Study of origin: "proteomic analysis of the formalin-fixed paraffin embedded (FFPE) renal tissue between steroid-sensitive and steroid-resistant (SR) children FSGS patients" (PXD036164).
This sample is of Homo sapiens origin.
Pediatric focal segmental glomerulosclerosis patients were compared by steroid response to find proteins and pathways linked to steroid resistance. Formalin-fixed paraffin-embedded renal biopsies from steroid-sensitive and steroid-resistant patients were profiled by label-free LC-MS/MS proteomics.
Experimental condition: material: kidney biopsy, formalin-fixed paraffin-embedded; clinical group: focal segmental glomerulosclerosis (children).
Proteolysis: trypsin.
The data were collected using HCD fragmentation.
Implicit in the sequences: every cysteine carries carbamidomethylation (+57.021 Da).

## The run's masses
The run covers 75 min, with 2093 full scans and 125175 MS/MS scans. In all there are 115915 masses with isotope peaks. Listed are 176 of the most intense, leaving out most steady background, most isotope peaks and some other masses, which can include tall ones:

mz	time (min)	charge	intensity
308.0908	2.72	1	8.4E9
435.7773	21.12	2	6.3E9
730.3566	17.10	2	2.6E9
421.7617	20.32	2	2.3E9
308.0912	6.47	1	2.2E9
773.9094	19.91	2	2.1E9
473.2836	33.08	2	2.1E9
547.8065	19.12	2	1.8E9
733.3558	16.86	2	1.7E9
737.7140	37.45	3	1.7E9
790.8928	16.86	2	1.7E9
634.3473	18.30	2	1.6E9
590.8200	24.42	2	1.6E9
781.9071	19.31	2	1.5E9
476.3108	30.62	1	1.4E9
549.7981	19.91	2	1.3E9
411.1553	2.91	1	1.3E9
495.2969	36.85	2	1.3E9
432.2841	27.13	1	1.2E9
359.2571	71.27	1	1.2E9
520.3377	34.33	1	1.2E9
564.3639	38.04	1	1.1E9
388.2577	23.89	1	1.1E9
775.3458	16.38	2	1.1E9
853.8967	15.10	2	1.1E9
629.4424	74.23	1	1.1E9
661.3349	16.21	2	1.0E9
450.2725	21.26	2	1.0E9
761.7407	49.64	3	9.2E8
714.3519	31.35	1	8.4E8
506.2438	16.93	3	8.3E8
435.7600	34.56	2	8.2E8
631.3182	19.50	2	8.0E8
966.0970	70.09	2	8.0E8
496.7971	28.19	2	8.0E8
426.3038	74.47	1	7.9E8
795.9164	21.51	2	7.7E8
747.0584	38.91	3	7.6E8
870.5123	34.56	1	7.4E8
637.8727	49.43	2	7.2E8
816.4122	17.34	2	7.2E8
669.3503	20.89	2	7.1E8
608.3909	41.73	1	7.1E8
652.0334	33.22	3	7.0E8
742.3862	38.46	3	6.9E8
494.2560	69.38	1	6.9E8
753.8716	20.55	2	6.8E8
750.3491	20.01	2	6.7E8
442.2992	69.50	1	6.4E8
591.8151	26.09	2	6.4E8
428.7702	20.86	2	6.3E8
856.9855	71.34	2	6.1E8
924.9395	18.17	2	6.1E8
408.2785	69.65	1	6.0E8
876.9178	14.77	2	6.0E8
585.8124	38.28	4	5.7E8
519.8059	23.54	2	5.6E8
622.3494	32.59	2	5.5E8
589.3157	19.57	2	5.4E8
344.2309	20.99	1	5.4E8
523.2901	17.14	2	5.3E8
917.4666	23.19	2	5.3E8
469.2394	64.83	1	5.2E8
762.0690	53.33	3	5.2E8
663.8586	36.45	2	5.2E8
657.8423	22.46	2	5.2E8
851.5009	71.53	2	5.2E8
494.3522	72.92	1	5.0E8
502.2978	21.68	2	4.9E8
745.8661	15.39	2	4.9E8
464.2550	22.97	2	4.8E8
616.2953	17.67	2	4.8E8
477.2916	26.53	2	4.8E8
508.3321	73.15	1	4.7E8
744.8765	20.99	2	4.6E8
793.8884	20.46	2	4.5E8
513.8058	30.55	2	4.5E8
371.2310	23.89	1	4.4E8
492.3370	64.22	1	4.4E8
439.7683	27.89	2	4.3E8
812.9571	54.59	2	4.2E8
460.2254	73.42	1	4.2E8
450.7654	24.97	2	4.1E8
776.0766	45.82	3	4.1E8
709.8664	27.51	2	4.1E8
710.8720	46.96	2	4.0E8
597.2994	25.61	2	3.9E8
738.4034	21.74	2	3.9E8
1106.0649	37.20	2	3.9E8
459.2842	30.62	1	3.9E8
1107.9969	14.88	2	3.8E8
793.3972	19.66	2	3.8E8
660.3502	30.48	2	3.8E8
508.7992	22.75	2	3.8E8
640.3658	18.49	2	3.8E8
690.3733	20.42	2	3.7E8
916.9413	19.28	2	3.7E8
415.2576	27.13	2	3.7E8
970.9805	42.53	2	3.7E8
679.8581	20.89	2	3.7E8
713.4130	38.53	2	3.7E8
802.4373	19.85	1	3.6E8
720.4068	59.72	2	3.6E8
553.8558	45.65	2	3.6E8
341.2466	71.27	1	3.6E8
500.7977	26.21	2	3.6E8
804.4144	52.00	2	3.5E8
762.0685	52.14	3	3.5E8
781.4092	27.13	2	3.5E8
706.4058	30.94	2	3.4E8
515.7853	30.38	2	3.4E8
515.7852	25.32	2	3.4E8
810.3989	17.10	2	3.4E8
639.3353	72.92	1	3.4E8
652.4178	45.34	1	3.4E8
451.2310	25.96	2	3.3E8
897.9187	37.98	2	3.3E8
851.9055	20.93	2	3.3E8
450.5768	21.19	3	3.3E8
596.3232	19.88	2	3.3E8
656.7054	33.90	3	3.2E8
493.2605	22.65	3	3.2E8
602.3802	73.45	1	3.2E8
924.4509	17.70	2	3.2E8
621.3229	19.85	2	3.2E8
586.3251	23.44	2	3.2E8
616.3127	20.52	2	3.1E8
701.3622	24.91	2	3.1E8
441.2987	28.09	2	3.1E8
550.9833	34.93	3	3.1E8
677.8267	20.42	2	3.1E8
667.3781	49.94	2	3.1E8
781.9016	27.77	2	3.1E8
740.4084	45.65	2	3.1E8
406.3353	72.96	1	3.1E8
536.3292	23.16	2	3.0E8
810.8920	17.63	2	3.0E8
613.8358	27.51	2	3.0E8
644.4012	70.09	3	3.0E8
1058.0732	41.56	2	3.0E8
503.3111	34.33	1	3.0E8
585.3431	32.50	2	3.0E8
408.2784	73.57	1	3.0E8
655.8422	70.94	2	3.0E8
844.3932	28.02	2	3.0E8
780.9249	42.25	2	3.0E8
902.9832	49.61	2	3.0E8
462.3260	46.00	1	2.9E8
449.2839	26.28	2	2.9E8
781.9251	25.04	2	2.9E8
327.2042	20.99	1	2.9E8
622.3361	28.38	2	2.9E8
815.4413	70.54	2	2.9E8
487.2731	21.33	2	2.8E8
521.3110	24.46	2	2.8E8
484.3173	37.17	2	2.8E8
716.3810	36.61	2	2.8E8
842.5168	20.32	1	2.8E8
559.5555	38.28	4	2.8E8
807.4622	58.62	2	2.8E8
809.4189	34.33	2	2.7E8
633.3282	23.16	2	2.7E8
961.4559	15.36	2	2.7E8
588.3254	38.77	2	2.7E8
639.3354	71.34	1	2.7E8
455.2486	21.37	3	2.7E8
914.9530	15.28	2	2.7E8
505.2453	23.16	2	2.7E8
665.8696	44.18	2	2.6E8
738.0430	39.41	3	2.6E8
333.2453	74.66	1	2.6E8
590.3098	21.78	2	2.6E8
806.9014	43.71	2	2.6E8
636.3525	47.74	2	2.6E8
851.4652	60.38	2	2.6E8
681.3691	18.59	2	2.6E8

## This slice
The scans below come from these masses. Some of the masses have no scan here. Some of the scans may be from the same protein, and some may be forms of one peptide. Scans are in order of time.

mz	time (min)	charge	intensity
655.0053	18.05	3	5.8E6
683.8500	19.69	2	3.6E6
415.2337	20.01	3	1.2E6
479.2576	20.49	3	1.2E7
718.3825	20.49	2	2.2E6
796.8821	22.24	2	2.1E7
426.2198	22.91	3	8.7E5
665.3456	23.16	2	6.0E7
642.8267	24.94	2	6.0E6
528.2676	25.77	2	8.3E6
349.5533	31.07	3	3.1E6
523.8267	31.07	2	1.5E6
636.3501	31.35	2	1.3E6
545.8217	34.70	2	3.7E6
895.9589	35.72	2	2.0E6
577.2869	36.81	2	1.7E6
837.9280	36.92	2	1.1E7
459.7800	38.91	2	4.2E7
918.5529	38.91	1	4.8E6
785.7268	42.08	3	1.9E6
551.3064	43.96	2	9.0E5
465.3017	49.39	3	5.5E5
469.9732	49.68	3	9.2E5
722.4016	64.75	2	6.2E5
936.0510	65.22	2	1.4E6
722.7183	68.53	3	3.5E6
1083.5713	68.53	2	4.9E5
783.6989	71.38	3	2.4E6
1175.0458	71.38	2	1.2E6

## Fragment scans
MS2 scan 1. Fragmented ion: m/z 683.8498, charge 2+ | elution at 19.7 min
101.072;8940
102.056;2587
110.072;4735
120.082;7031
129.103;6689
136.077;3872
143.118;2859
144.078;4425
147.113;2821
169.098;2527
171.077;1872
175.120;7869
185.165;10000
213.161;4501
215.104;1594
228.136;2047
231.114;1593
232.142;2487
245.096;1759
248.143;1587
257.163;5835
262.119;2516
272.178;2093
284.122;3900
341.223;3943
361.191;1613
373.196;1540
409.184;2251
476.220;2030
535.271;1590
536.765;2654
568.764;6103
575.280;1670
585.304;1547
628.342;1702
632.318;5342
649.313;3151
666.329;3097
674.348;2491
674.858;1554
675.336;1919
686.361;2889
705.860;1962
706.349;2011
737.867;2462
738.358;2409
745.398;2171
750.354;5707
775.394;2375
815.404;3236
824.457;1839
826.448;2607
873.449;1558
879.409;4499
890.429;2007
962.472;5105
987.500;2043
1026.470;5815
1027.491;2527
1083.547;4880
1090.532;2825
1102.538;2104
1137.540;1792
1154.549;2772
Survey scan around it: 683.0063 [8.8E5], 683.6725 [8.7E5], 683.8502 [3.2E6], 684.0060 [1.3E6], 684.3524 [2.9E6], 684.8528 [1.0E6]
Assignments:
- immonium Q, 101.072
- immonium E, 102.056
- immonium F, 120.082
- y1, 175.120
- a2, 185.165
- b2, 213.161
- y2, 232.142
- b3, 341.223
- y4, 535.271
- y9-H2O++, 568.764
- y5, 649.313
- precursor-NH3++, 675.336
- y6-CH4SO, 686.361
- y6, 750.354
- b7-NH3, 815.404
- y7, 879.409
- y8-CH4SO, 962.472
- y8, 1026.470
- y9-CH4SO, 1090.532
- y9, 1154.549
Peptide: LVQFETNM(ox)K(fo)GR [strong]
From: Mitochondrial amidoxime reducing component 2 (MTARC2, Q969Z3)

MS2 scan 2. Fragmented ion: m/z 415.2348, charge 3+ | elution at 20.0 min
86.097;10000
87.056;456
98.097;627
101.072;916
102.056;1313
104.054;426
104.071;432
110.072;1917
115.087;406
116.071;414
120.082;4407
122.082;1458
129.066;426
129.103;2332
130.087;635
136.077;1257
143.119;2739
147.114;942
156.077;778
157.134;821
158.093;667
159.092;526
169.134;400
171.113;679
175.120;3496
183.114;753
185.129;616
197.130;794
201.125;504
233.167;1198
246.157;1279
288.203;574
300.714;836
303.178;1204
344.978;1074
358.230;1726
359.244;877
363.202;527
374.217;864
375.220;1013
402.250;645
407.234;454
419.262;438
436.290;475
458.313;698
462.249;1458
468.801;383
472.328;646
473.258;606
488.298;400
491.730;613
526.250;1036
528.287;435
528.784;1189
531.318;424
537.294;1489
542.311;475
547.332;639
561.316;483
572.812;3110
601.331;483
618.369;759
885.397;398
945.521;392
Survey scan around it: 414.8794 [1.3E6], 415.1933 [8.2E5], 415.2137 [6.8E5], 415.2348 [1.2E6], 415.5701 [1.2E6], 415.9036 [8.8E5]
Assignments:
- immonium L/I, 86.097
- immonium Q, 101.072
- immonium E, 102.056
- a2, 143.119
- y1-NH3, 158.093
- immonium W, 159.092
- b2, 171.113
- y1, 175.120
- y2, 246.157
- y6-NH3++, 407.234
- y7++, 473.258
- y8-H2O++, 528.287
- y8-NH3++, 528.784
- y8++, 537.294
- y9++, 572.812
- y7, 945.521
Peptide: VAQDWLK(me2)EAR [strong]
From: MICOS complex subunit MIC60 (IMMT, Q16891)

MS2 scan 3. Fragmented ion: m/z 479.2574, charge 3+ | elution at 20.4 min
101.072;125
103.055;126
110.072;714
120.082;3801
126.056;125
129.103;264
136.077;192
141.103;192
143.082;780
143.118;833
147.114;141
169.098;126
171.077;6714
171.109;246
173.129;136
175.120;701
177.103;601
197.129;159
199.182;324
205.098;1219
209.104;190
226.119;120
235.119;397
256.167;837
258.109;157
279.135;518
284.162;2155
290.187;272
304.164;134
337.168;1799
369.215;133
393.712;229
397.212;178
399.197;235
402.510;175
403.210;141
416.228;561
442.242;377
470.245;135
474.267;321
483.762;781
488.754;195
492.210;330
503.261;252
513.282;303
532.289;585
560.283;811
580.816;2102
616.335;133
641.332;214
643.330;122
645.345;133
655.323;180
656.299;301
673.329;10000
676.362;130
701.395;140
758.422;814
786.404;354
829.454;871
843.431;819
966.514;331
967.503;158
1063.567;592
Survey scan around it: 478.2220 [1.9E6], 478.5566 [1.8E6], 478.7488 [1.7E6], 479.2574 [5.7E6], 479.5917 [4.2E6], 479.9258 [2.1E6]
Assignments:
- immonium H, 110.072
- immonium F, 120.082
- y1, 175.120
- a2, 177.103
- b2, 205.098
- int(GAP), 226.119
- y2, 304.164
- int(APPH), 403.210
- b5, 470.245
- y4, 474.267
- y10++, 483.762
- y11++, 532.289
- y12++, 580.816
- y13++, 616.335
- y7, 701.395
- y8, 758.422
- y9, 829.454
- y10, 966.514
- y11, 1063.567
Peptide: FGAPPHAGGGIGLER [very strong]
From: Aspartate--tRNA ligase, cytoplasmic (DARS1, P14868)

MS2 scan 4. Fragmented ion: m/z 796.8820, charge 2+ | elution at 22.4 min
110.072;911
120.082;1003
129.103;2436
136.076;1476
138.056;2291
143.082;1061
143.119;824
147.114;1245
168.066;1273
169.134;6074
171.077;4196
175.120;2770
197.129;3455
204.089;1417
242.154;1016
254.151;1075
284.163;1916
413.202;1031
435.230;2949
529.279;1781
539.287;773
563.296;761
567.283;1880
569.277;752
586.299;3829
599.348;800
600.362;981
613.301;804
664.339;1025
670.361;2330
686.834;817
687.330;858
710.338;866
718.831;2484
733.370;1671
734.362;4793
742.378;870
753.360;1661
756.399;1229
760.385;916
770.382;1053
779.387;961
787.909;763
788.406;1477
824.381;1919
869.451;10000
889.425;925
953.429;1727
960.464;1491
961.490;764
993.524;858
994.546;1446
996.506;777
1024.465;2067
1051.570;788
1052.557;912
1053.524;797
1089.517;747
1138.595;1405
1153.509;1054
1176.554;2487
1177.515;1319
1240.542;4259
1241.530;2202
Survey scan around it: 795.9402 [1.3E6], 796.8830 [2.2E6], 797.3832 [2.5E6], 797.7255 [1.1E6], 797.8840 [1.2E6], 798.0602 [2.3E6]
Assignments:
- a2, 129.103
- y1, 175.120
- b3, 254.151
- y5, 563.296
- y6, 664.339
- y13-CH4SO++, 686.834
- y13-CH4SO++ 13C, 687.330
- y13++, 718.831
- y7-CH4SO, 760.385
- y7, 824.381
- y8-CH4SO, 889.425
- y8, 953.429
- y9-CH4SO, 960.464
- y9, 1024.465
- y10, 1153.509
- y11, 1240.542
Peptide: GVPVSEAECTAM(ox)GLR [very strong]
From: Mitochondrial amidoxime reducing component 2 (MTARC2, Q969Z3) (or a close relative)

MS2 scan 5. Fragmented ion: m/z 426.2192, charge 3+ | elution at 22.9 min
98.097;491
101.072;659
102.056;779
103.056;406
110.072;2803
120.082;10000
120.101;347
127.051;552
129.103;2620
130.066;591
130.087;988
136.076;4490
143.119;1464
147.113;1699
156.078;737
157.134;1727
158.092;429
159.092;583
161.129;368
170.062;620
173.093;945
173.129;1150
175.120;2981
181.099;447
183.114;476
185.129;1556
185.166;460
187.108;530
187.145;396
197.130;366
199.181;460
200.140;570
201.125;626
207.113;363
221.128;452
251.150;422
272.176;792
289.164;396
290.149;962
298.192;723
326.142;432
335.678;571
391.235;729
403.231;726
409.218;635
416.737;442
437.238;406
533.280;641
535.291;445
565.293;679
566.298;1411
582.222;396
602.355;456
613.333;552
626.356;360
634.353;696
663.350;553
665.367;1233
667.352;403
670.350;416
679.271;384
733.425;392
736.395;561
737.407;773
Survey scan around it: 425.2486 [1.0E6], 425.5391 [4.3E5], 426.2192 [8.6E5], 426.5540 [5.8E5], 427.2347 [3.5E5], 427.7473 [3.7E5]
Assignments: nothing assigned
Peptide: unassigned

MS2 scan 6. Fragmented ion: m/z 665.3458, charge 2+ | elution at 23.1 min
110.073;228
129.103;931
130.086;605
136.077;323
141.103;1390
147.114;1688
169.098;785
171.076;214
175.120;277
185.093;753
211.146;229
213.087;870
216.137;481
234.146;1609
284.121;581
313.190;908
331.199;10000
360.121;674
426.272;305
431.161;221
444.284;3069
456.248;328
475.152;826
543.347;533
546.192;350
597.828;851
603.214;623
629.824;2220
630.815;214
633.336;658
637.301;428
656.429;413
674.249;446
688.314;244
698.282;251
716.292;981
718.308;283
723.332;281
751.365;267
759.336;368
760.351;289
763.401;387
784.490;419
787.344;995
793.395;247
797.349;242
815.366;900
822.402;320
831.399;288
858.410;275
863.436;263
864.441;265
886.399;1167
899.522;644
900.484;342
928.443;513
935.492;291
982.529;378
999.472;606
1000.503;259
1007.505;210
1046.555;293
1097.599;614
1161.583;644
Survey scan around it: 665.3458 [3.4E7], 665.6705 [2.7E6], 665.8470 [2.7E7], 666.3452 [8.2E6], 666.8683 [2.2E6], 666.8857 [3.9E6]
Assignments:
- y1-H2O, 129.103
- y1-NH3, 130.086
- a2, 141.103
- y1, 147.114
- b2, 169.098
- int(PS), 185.093
- int(LP), 211.146
- int(PD), 213.087
- y2-H2O, 216.137
- y2, 234.146
- b3, 284.121
- y3-H2O, 313.190
- y3, 331.199
- int(PDM(ox)), 360.121
- y4-H2O, 426.272
- b4, 431.161
- y4, 444.284
- int(DQLV), 456.248
- int(PDM(ox)D), 475.152
- y5, 543.347
- b5, 546.192
- y11-CH4SO++, 597.828
- int(PDM(ox)DQ), 603.214
- y11++, 629.824
- y6, 656.429
- b6, 674.249
- int(PDM(ox)DQL), 716.292
- b7-CH4SO, 723.332
- a7, 759.336
- y7, 784.490
- b7, 787.344
- b8-CH4SO, 822.402
- a8, 858.410
- b8, 886.399
- y8, 899.522
- b9-CH4SO, 935.492
- b9, 999.472
- y9, 1046.555
- y10, 1161.583
Peptide: APDM(ox)DQLVLPSK [very strong]
From: Mitochondrial amidoxime reducing component 2 (MTARC2, Q969Z3)

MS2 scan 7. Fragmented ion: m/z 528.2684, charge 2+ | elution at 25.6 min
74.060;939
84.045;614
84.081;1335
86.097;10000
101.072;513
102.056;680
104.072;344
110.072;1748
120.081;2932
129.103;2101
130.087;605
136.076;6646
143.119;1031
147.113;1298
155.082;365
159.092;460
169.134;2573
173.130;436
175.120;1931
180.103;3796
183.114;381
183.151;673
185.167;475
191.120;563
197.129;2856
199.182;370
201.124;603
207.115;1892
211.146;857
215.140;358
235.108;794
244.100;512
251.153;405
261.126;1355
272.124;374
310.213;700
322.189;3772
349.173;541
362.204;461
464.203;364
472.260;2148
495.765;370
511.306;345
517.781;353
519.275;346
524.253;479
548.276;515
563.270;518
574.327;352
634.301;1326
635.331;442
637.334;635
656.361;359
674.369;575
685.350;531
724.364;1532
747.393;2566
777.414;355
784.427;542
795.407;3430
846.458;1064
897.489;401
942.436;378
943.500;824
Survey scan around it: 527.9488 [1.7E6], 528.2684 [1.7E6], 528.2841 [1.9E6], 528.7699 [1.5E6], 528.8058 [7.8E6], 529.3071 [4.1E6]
Assignments:
- immonium L/I, 86.097
- immonium F, 120.081
- y1, 175.120
- b2-CH4SO, 197.129
- b2, 261.126
- y2, 322.189
- y4, 524.253
- y5, 637.334
- y6, 724.364
- y7, 795.407
- y8, 942.436
Peptide: LM(ox)ASLSDFR [very strong]
From: Transforming growth factor beta-1-induced transcript 1 protein (TGFB1I1, O43294)
Further peaks fit a co-eluting peptide: IPVIAVDSDK [z=2] - y1 147.113, b2 211.146, b3 310.213, y3 349.173, y4 464.203, y5 563.270, y7 747.393, y8 846.458

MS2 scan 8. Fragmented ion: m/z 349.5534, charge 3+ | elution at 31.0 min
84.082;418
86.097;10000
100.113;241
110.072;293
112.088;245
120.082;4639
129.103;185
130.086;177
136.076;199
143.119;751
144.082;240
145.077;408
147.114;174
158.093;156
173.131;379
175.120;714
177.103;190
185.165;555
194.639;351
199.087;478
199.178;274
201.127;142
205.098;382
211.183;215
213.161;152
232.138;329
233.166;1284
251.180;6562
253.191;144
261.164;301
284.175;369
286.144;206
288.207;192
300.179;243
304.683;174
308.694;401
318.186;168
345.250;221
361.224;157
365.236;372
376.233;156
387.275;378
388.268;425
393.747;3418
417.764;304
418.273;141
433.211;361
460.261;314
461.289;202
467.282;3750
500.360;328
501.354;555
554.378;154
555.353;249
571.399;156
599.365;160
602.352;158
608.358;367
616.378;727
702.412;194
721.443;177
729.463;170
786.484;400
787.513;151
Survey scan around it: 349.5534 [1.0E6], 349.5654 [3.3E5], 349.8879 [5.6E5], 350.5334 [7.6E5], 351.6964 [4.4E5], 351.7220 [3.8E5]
Assignments:
- immonium L/I, 86.097
- immonium R-NH3, 112.088
- immonium F, 120.082
- y1-NH3, 158.093
- y1, 175.120
- int(FG-CO), 177.103
- y3++, 194.639
- int(FG), 205.098
- y2, 232.138
- a2, 233.166
- y4++, 251.180
- b2, 261.164
- int(GLD), 286.144
- y5-NH3++, 300.179
- y5++, 308.694
- b3, 318.186
- y6++, 365.236
- y3, 388.268
- y7++, 393.747
- int(FGLD), 433.211
- y8++, 467.282
- y4, 501.354
- y5-NH3, 599.365
- y5, 616.378
- y6, 729.463
- y7, 786.484
Peptide: IFGLDIK(me2)GR [strong]
From: Mitochondrial amidoxime reducing component 2 (MTARC2, Q969Z3)

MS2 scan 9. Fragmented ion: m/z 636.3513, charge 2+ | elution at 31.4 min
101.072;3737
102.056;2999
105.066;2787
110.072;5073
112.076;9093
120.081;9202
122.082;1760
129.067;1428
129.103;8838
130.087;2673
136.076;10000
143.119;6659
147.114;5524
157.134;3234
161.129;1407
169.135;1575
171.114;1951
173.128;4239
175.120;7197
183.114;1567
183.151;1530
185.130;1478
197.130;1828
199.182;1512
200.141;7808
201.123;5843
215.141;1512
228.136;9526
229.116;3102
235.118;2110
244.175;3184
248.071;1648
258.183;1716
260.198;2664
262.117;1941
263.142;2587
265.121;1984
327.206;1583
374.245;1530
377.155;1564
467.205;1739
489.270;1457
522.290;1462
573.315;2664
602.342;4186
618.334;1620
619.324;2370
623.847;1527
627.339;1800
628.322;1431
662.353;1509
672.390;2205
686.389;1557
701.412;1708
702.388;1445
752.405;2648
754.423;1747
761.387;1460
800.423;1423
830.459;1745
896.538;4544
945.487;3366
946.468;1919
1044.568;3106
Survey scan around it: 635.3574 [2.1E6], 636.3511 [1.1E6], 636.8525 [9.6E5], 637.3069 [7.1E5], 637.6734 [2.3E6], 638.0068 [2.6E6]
Assignments:
- immonium E, 102.056
- a1, 129.103
- y1-NH3, 130.087
- y1, 147.114
- a2, 200.141
- b2, 228.136
- y2, 260.198
- b3, 327.206
- precursor-H2O++, 627.339
- y7, 701.412
- y8, 830.459
- y9, 945.487
- y10, 1044.568
Peptide: K(fo)AVDEAADALLK [strong]
From: MICOS complex subunit MIC60 (IMMT, Q16891)

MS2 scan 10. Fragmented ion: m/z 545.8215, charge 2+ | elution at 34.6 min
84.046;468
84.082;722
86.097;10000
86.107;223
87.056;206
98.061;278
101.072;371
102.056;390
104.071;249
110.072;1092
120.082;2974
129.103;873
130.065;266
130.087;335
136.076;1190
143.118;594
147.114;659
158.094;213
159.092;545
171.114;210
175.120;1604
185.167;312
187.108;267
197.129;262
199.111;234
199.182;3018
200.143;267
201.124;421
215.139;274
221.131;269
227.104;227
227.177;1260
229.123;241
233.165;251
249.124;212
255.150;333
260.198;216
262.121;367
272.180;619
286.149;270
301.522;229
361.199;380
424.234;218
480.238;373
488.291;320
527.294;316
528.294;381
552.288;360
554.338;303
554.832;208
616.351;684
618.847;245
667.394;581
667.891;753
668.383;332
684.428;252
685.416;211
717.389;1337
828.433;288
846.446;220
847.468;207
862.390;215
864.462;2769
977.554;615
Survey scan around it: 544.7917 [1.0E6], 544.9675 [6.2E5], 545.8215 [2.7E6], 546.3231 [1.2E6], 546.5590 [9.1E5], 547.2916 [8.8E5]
Assignments:
- immonium E-H2O, 84.046
- immonium K-NH3, 84.082
- immonium L/I, 86.097
- immonium N, 87.056
- immonium Q, 101.072
- immonium E, 102.056
- immonium F, 120.082
- y1-H2O, 129.103
- y1-NH3, 130.087
- y1, 147.114
- a2, 199.182
- y2-H2O, 200.143
- y2-NH3, 201.124
- b2, 227.177
- int(FN), 262.121
- b4, 488.291
- b5, 616.351
- y6, 717.389
- y7-H2O, 846.446
- y7, 864.462
- y8, 977.554
Peptide: LIFNQKEAK [very strong]
From: G protein-coupled receptor associated sorting protein 3 (GPRASP3, Q6PI77)

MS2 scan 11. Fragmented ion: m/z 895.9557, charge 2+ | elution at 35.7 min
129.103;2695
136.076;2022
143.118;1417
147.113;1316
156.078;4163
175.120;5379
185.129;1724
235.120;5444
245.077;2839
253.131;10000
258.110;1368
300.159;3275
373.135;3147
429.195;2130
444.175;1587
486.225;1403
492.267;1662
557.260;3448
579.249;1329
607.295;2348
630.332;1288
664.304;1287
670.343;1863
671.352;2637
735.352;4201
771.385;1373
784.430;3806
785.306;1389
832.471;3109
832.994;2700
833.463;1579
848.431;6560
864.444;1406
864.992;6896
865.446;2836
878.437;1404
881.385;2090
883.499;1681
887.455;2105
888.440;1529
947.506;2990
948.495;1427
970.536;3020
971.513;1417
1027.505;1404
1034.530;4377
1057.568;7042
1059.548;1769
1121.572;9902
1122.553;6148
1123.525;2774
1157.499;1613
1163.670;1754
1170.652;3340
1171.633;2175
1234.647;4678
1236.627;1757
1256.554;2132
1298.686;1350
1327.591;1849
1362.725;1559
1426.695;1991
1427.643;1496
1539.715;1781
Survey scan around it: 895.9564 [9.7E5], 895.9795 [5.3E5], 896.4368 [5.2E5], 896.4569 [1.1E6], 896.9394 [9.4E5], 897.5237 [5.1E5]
Assignments:
- y1, 175.120
- b2, 185.129
- b3, 300.159
- int(DEQ), 373.135
- b4, 429.195
- int(ADEQ), 444.175
- int(DEQL), 486.225
- y4, 492.267
- b5, 557.260
- y5, 607.295
- b6, 670.343
- y6-CH4SO, 671.352
- y6, 735.352
- y7-CH4SO, 784.430
- y7, 848.431
- y8-CH4SO, 883.499
- precursor-NH3++, 887.455
- y8, 947.506
- y9-CH4SO, 970.536
- y9, 1034.530
- y10-CH4SO, 1057.568
- y10, 1121.572
- y11-CH4SO, 1170.652
- y11, 1234.647
- y12, 1362.725
Peptide: LADEQLSSVIQDM(ox)AVR [very strong]
From: sn-1-specific diacylglycerol lipase ABHD11 (ABHD11, Q8NFV4)

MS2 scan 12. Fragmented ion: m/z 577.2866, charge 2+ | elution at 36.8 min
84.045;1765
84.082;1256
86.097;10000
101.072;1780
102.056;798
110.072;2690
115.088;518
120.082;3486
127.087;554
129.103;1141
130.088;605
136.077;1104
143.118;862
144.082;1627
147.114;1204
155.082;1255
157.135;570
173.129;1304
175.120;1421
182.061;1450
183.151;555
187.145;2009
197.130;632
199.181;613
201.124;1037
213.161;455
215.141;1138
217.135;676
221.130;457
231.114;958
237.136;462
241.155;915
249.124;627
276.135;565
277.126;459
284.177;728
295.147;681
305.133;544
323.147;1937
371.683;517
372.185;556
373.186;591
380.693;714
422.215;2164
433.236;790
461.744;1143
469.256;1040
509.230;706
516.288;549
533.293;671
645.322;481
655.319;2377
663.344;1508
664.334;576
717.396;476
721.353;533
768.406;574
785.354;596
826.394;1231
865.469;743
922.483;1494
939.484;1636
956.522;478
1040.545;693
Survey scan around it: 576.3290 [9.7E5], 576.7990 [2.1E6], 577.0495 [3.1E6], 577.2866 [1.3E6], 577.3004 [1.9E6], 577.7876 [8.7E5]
Assignments:
- immonium E-H2O, 84.045
- immonium K-NH3, 84.082
- immonium L/I, 86.097
- immonium Q, 101.072
- immonium E, 102.056
- immonium F, 120.082
- y1-H2O, 129.103
- y1-NH3, 130.088
- y1, 147.114
- a2, 213.161
- b2, 241.155
- y2-NH3, 277.126
- y4, 509.230
- b4, 516.288
- b5, 645.322
- y6-CH4SO, 721.353
- y6, 785.354
Peptide: (fo)-LVQFETNM(ox)K [weak]
From: Mitochondrial amidoxime reducing component 2 (MTARC2, Q969Z3), if the peptide is right

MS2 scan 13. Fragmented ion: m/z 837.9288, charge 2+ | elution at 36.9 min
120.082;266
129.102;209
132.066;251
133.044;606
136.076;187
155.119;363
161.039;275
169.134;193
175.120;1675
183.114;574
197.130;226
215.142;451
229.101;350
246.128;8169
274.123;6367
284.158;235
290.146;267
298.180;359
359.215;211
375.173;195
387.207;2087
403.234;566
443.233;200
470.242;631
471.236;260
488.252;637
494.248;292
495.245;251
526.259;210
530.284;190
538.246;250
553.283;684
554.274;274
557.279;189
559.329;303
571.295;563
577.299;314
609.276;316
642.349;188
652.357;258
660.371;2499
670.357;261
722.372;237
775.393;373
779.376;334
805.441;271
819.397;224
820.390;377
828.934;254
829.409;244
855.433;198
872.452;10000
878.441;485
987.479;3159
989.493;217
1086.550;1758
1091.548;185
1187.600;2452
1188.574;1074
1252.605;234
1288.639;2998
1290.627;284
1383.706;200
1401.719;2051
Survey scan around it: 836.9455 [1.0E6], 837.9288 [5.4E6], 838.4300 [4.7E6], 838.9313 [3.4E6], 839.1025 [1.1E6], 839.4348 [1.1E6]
Assignments:
- a1, 133.044
- y1, 175.120
- int(LT-H2O), 197.130
- int(LT), 215.142
- a2, 246.128
- b2, 274.123
- y2, 290.146
- a3, 359.215
- b3, 387.207
- y3, 403.234
- b4-H2O, 470.242
- b4, 488.252
- y9++, 494.248
- y5, 559.329
- b5-H2O, 571.295
- y6-H2O, 642.349
- y6, 660.371
- b6-H2O, 670.357
- y7, 775.393
- precursor-NH3++, 829.409
- y8-NH3, 855.433
- y8, 872.452
- y9, 987.479
- y10, 1086.550
- y11, 1187.600
- y12, 1288.639
- y13-H2O, 1383.706
- y13, 1401.719
Peptide: CILTTVDPDTGVIDR [very strong]
From: Mitochondrial amidoxime reducing component 2 (MTARC2, Q969Z3)

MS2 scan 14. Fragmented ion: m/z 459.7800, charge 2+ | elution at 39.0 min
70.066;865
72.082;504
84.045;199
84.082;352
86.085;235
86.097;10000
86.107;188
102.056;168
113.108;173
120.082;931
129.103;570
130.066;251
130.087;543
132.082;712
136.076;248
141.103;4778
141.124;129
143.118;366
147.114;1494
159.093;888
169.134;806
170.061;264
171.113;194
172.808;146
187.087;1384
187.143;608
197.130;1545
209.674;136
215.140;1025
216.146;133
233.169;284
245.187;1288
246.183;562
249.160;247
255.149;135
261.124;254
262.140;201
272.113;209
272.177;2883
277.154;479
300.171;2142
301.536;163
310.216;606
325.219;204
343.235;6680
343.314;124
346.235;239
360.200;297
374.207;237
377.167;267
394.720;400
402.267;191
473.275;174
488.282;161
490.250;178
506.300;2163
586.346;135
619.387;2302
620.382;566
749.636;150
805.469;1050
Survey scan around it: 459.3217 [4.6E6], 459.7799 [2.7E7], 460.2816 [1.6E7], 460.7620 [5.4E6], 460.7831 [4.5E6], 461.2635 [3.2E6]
Assignments:
- immonium P, 70.066
- immonium V, 72.082
- immonium K-NH3, 84.082
- immonium L/I, 86.097
- y1-H2O, 129.103
- y1-NH3, 130.087
- immonium Y, 136.076
- y1, 147.114
- immonium W, 159.093
- int(PV-CO), 169.134
- int(PV), 197.130
- y2, 246.183
- int(IY-CO), 249.160
- int(YP), 261.124
- a2, 272.177
- int(IY), 277.154
- b2, 300.171
- y3, 343.235
- int(IYP), 374.207
- y6-NH3++, 394.720
- int(IYPV), 473.275
- y4, 506.300
- y5, 619.387
- y6, 805.469
Peptide: LWIYPVK [very strong]
From: Mitochondrial amidoxime reducing component 2 (MTARC2, Q969Z3) (or a close relative)

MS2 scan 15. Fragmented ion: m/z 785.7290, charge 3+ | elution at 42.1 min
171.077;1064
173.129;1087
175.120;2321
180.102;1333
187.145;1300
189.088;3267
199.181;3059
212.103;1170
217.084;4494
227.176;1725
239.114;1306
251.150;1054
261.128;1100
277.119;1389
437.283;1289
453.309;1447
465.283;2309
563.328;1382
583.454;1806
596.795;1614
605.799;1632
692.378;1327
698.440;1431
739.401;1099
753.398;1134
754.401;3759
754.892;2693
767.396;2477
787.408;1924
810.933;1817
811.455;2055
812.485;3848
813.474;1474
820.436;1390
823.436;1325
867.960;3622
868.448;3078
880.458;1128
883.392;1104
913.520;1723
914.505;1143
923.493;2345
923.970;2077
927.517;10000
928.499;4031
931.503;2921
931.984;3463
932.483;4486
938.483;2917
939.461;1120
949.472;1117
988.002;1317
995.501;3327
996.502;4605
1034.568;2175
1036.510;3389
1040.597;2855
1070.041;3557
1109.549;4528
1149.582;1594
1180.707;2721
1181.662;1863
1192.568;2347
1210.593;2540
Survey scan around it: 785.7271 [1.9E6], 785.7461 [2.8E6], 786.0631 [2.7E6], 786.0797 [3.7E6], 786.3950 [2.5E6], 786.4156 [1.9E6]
Assignments:
- y1, 175.120
- a2, 189.088
- b2, 217.084
- y4, 563.328
- y5, 692.378
- y12++, 754.401
- y13++, 810.933
- y6, 820.436
- y14++, 867.960
- y15++, 931.984
- y15++ 13C, 932.483
- y7, 949.472
- y16-NH3++, 988.002
- y16++, 996.502
- y8, 1036.510
- y17++, 1070.041
- y9, 1149.582
Peptide: SEFEQNLSEK(me)LSEQELQFR [moderate]; or SEFEQNLSE(me)KLSEQELQFR [very weak]
The fragments leave the site open.
From: MICOS complex subunit MIC60 (IMMT, Q16891)

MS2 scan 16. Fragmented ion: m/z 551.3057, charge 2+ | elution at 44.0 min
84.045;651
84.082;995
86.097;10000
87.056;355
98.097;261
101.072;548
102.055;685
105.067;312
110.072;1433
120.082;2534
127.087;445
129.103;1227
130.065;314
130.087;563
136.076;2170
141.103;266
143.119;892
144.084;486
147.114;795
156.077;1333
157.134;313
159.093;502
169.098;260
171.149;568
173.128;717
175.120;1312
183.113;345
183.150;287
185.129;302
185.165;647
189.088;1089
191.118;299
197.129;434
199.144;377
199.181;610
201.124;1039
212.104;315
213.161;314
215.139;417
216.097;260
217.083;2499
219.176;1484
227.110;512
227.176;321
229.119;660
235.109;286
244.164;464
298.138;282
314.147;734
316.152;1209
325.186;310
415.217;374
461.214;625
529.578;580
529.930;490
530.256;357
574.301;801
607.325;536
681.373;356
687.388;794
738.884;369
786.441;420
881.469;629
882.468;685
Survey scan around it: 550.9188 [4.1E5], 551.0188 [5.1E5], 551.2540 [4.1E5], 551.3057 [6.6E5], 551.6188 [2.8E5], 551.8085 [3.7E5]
Assignments:
- immonium E-H2O, 84.045
- immonium L/I, 86.097
- immonium E, 102.055
- immonium H, 110.072
- immonium F, 120.082
- y1, 156.077
- int(VV-CO), 171.149
- int(VI-CO), 185.165
- a2, 189.088
- int(VV), 199.144
- int(IL-CO), 199.181
- int(EV-CO), 201.124
- int(VI), 213.161
- b2, 217.083
- y2, 227.110
- int(IL), 227.176
- int(EV), 229.119
- int(FS), 235.109
- b3-H2O, 298.138
- y3, 314.147
- b3, 316.152
- b4, 415.217
- y4, 461.214
- y5, 574.301
- y6, 687.388
- y7, 786.441
Peptide: SEVVILFSAH [very strong]
From: Ferrochelatase, mitochondrial (FECH, P22830)

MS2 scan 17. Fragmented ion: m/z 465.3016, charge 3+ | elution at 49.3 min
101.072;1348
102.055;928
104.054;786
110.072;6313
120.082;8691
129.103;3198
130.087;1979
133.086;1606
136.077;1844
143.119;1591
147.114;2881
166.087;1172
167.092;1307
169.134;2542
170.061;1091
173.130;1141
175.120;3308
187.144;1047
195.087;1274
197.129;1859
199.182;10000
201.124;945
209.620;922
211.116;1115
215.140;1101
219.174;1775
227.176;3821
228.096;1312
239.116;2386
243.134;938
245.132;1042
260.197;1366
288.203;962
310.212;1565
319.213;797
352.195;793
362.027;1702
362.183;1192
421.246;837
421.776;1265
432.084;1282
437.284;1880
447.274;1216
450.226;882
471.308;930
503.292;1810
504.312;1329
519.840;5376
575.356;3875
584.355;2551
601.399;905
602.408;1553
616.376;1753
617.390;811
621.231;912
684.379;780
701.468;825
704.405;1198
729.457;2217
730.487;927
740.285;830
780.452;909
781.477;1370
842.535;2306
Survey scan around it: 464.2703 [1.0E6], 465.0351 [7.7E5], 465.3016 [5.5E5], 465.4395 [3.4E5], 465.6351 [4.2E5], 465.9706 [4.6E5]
Assignments:
- immonium E, 102.055
- y1, 175.120
- a2, 199.182
- b2, 227.176
- int(PVL), 310.212
- y7++, 421.776
- y8++, 471.308
- y4, 503.292
- y9++, 519.840
- y10-H2O++, 575.356
- y10++, 584.355
- y5, 616.376
- y6, 729.457
- y7, 842.535
Peptide: LLEPVLLLGK(me)ER [moderate]; or LLEPVLLLGKE(me)R [very weak]
The fragments leave the site open.
From: Small ribosomal subunit protein uS9 (RPS16, P62249)

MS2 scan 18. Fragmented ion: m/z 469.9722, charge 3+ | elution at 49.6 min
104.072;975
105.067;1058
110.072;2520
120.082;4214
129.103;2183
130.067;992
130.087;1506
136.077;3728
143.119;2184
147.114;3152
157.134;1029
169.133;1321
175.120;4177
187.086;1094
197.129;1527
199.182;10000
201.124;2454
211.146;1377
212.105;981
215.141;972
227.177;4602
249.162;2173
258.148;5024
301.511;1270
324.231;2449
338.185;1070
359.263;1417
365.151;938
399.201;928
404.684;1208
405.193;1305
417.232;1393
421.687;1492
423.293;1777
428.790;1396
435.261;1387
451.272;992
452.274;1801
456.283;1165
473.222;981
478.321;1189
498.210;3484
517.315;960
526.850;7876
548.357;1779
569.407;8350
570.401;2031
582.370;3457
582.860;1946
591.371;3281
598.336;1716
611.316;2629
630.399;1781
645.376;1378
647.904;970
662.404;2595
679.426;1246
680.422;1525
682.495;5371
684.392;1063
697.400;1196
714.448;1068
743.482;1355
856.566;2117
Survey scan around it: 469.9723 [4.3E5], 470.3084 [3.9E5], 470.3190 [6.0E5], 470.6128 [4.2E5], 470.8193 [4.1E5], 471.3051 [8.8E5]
Assignments:
- y1, 175.120
- a2, 199.182
- b2, 227.177
- y7++, 428.790
- b4-H2O, 435.261
- int(LGK(me2)E), 456.283
- y8++, 478.321
- y4, 517.315
- y9++, 526.850
- y10-H2O++, 582.370
- y10-NH3++, 582.860
- y10++, 591.371
- y5, 630.399
- y11++, 647.904
- y6, 743.482
- y7, 856.566
Peptide: LLEPVLLLGK(me2)ER [strong]
From: Small ribosomal subunit protein uS9 (RPS16, P62249)

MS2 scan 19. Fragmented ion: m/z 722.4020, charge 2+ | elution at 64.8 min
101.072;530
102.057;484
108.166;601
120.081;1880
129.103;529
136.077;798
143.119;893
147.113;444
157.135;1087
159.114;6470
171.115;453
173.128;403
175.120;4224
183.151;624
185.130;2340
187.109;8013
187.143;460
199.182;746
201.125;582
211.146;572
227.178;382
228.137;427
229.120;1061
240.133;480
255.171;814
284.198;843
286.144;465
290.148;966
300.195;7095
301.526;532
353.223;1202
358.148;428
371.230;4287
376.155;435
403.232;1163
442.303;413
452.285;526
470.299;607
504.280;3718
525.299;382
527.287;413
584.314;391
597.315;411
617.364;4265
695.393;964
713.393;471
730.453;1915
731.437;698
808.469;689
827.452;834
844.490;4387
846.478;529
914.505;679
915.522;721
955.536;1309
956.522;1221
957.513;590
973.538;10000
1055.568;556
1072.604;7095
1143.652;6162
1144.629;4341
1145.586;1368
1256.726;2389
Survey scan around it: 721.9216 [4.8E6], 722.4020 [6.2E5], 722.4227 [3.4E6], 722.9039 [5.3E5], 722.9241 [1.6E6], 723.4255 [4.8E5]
Assignments:
- immonium F, 120.081
- y1, 175.120
- a2, 201.125
- b2, 229.120
- b3-H2O, 358.148
- b3, 376.155
- y4, 525.299
- y6, 695.393
- precursor-H2O++, 713.393
- y7, 808.469
- y8, 955.536
Peptide: (fo)-VTM(ox)LFLGLHNVR [very weak]
From: Aspartate--tRNA ligase, cytoplasmic (DARS1, P14868), if the peptide is right

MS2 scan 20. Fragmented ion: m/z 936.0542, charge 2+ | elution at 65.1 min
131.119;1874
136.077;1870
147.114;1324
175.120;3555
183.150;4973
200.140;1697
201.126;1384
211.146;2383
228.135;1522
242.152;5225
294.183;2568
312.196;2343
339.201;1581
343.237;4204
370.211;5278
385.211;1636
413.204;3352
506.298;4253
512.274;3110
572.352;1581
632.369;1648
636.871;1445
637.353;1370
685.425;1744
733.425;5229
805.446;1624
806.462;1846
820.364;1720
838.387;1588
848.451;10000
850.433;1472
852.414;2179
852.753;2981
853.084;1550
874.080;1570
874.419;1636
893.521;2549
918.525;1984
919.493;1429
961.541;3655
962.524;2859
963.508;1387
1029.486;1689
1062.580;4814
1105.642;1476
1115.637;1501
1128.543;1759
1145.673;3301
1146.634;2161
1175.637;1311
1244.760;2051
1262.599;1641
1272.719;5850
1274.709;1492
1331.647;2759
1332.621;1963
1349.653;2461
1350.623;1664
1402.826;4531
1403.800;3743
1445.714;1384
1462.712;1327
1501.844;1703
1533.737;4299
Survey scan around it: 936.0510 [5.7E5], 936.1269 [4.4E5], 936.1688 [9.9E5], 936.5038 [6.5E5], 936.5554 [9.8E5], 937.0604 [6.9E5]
Relative to scan 14, the neutral mass is about 952.55 Da heavier. The peaks in common include that scan's y1, y3 and y4.
Assignments:
- immonium Y, 136.077
- y1, 147.114
- b2, 242.152
- y3, 343.237
- b3, 370.211
- y4, 506.298
- y6, 805.446
- y14-H2O++, 806.462
- y9, 1145.673
- y10, 1244.760
- y12, 1402.826
Peptide: LQQVGTVAK(fo)LWIYPVK [strong]
From: Mitochondrial amidoxime reducing component 2 (MTARC2, Q969Z3)

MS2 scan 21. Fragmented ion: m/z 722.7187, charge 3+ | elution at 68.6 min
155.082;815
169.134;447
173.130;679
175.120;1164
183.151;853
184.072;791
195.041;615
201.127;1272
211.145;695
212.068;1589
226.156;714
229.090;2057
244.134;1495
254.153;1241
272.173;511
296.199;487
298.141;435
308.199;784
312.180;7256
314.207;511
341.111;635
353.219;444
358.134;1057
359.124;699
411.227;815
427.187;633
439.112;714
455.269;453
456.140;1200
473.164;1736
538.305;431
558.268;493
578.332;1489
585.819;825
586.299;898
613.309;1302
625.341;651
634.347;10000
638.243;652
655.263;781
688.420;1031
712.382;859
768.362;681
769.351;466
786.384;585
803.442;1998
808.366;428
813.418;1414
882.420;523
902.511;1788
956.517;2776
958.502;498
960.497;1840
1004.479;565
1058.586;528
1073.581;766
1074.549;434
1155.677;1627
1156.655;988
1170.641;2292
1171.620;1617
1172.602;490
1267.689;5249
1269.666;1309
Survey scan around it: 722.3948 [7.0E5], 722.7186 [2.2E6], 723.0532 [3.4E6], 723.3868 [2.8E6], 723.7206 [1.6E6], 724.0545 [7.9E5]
Assignments:
- y1, 175.120
- int(IP-CO), 183.151
- int(IP), 211.145
- b2-NH3, 212.068
- int(ISI-H2O), 296.199
- int(IPP), 308.199
- y2, 312.180
- int(ISI), 314.207
- b3-NH3, 341.111
- b3, 358.134
- int(NED), 359.124
- int(PPLF), 455.269
- b4-NH3, 456.140
- b4, 473.164
- y10++, 585.819
- y5, 613.309
- y11-H2O++, 625.341
- y11++, 634.347
- y6, 712.382
- b7-H2O, 768.362
- y7, 813.418
- b8-NH3, 882.420
- y8, 960.497
- y9, 1073.581
- y10, 1170.641
- y11, 1267.689
Peptide: NNEDISIIPPLFTVSVDHR [very strong]
From: Translocon-associated protein subunit delta (SSR4, P51571)

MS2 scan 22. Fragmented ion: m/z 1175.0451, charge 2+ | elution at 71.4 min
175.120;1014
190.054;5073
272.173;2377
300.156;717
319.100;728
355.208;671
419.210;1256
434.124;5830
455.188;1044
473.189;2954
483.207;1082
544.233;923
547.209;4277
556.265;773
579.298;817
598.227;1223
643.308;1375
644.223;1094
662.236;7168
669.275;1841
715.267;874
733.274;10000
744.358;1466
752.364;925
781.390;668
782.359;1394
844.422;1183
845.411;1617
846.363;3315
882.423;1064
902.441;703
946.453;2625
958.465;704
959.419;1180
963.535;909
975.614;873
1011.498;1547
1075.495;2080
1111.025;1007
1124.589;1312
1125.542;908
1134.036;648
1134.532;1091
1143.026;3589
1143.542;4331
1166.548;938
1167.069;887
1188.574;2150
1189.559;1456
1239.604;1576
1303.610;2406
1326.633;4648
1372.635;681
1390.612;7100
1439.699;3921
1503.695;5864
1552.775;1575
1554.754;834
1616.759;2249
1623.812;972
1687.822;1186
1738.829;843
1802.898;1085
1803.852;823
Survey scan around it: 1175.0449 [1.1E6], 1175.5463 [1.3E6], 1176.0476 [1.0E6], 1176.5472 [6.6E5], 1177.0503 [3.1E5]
Assignments:
- y1, 175.120
- b1, 190.054
- y2, 272.173
- int(LDA), 300.156
- b2, 319.100
- y3-CH4SO, 355.208
- y3, 419.210
- b3, 434.124
- int(EDLD), 473.189
- b4, 547.209
- y4, 556.265
- y5, 643.308
- b5-H2O, 644.223
- b5, 662.236
- b6-CH4SO, 669.275
- b6-H2O, 715.267
- b6, 733.274
- y6, 744.358
- y13++, 752.364
- b7-CH4SO, 782.359
- y15++, 844.422
- b7, 846.363
- y8, 946.453
- y17++, 958.465
- y9, 1075.495
- y10, 1188.574
- y11-CH4SO, 1239.604
- y11, 1303.610
- y12-CH4SO, 1326.633
- y12-H2O, 1372.635
- y12, 1390.612
- y13, 1503.695
- y15, 1687.822
Peptide: (ac)-M(ox)EDLDALLSDLETTTSHM(ox)PR [very strong]
From: Transforming growth factor beta-1-induced transcript 1 protein (TGFB1I1, O43294)

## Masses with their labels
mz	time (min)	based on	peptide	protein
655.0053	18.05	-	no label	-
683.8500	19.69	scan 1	LVQFETNM(ox)K(fo)GR	MTARC2
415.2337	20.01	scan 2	VAQDWLK(me2)EAR	IMMT
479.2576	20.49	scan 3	FGAPPHAGGGIGLER	DARS1
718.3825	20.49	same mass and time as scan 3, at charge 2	FGAPPHAGGGIGLER	DARS1
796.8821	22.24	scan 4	GVPVSEAECTAM(ox)GLR	MTARC2 (or a close relative)
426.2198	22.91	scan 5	no label	-
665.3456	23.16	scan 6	APDM(ox)DQLVLPSK	MTARC2
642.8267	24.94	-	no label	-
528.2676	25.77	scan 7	LM(ox)ASLSDFR	TGFB1I1
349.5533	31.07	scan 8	IFGLDIK(me2)GR	MTARC2
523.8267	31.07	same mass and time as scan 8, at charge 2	IFGLDIK(me2)GR	MTARC2
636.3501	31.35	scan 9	K(fo)AVDEAADALLK	IMMT
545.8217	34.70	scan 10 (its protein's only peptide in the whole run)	LIFNQKEAK	GPRASP3 (rests on one peptide)
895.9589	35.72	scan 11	LADEQLSSVIQDM(ox)AVR	ABHD11
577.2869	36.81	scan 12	(fo)-LVQFETNM(ox)K (only a guess)	MTARC2, if the peptide is right
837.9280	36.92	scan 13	CILTTVDPDTGVIDR	MTARC2
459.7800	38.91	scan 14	LWIYPVK	MTARC2 (or a close relative)
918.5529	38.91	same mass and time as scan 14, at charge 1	LWIYPVK	MTARC2 (or a close relative)
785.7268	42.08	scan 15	SEFEQNLSEK(me)LSEQELQFR (site uncertain)	IMMT
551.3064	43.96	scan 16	SEVVILFSAH	FECH
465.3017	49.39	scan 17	LLEPVLLLGK(me)ER (site uncertain)	RPS16
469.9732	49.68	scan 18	LLEPVLLLGK(me2)ER	RPS16
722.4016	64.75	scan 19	(fo)-VTM(ox)LFLGLHNVR (only a guess)	DARS1, if the peptide is right
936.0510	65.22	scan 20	LQQVGTVAK(fo)LWIYPVK	MTARC2
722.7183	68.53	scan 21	NNEDISIIPPLFTVSVDHR	SSR4
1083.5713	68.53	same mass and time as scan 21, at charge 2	NNEDISIIPPLFTVSVDHR	SSR4
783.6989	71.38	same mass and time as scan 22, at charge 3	(ac)-M(ox)EDLDALLSDLETTTSHM(ox)PR	TGFB1I1
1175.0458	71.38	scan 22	(ac)-M(ox)EDLDALLSDLETTTSHM(ox)PR	TGFB1I1

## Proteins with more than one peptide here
- Scans 1, 4, 6, 8, 13, 14 and 20: 7 peptides of Mitochondrial amidoxime reducing component 2 (MTARC2, Q969Z3). These scans cover residues 51-66, 70-84, 127-138, 150-158, 179-189 and 272-286 of its 335 residues. 2 of the peptides could also come from a close relative. Scan 12 may belong here too.
- Scans 2, 9 and 15: 3 peptides of MICOS complex subunit MIC60 (IMMT, Q16891). These scans cover residues 286-297, 507-525 and 720-729 of its 758 residues.
- Scans 7 and 22: 2 peptides of Transforming growth factor beta-1-induced transcript 1 protein (TGFB1I1, O43294). These scans cover residues 1-20 and 161-169 of its 461 residues.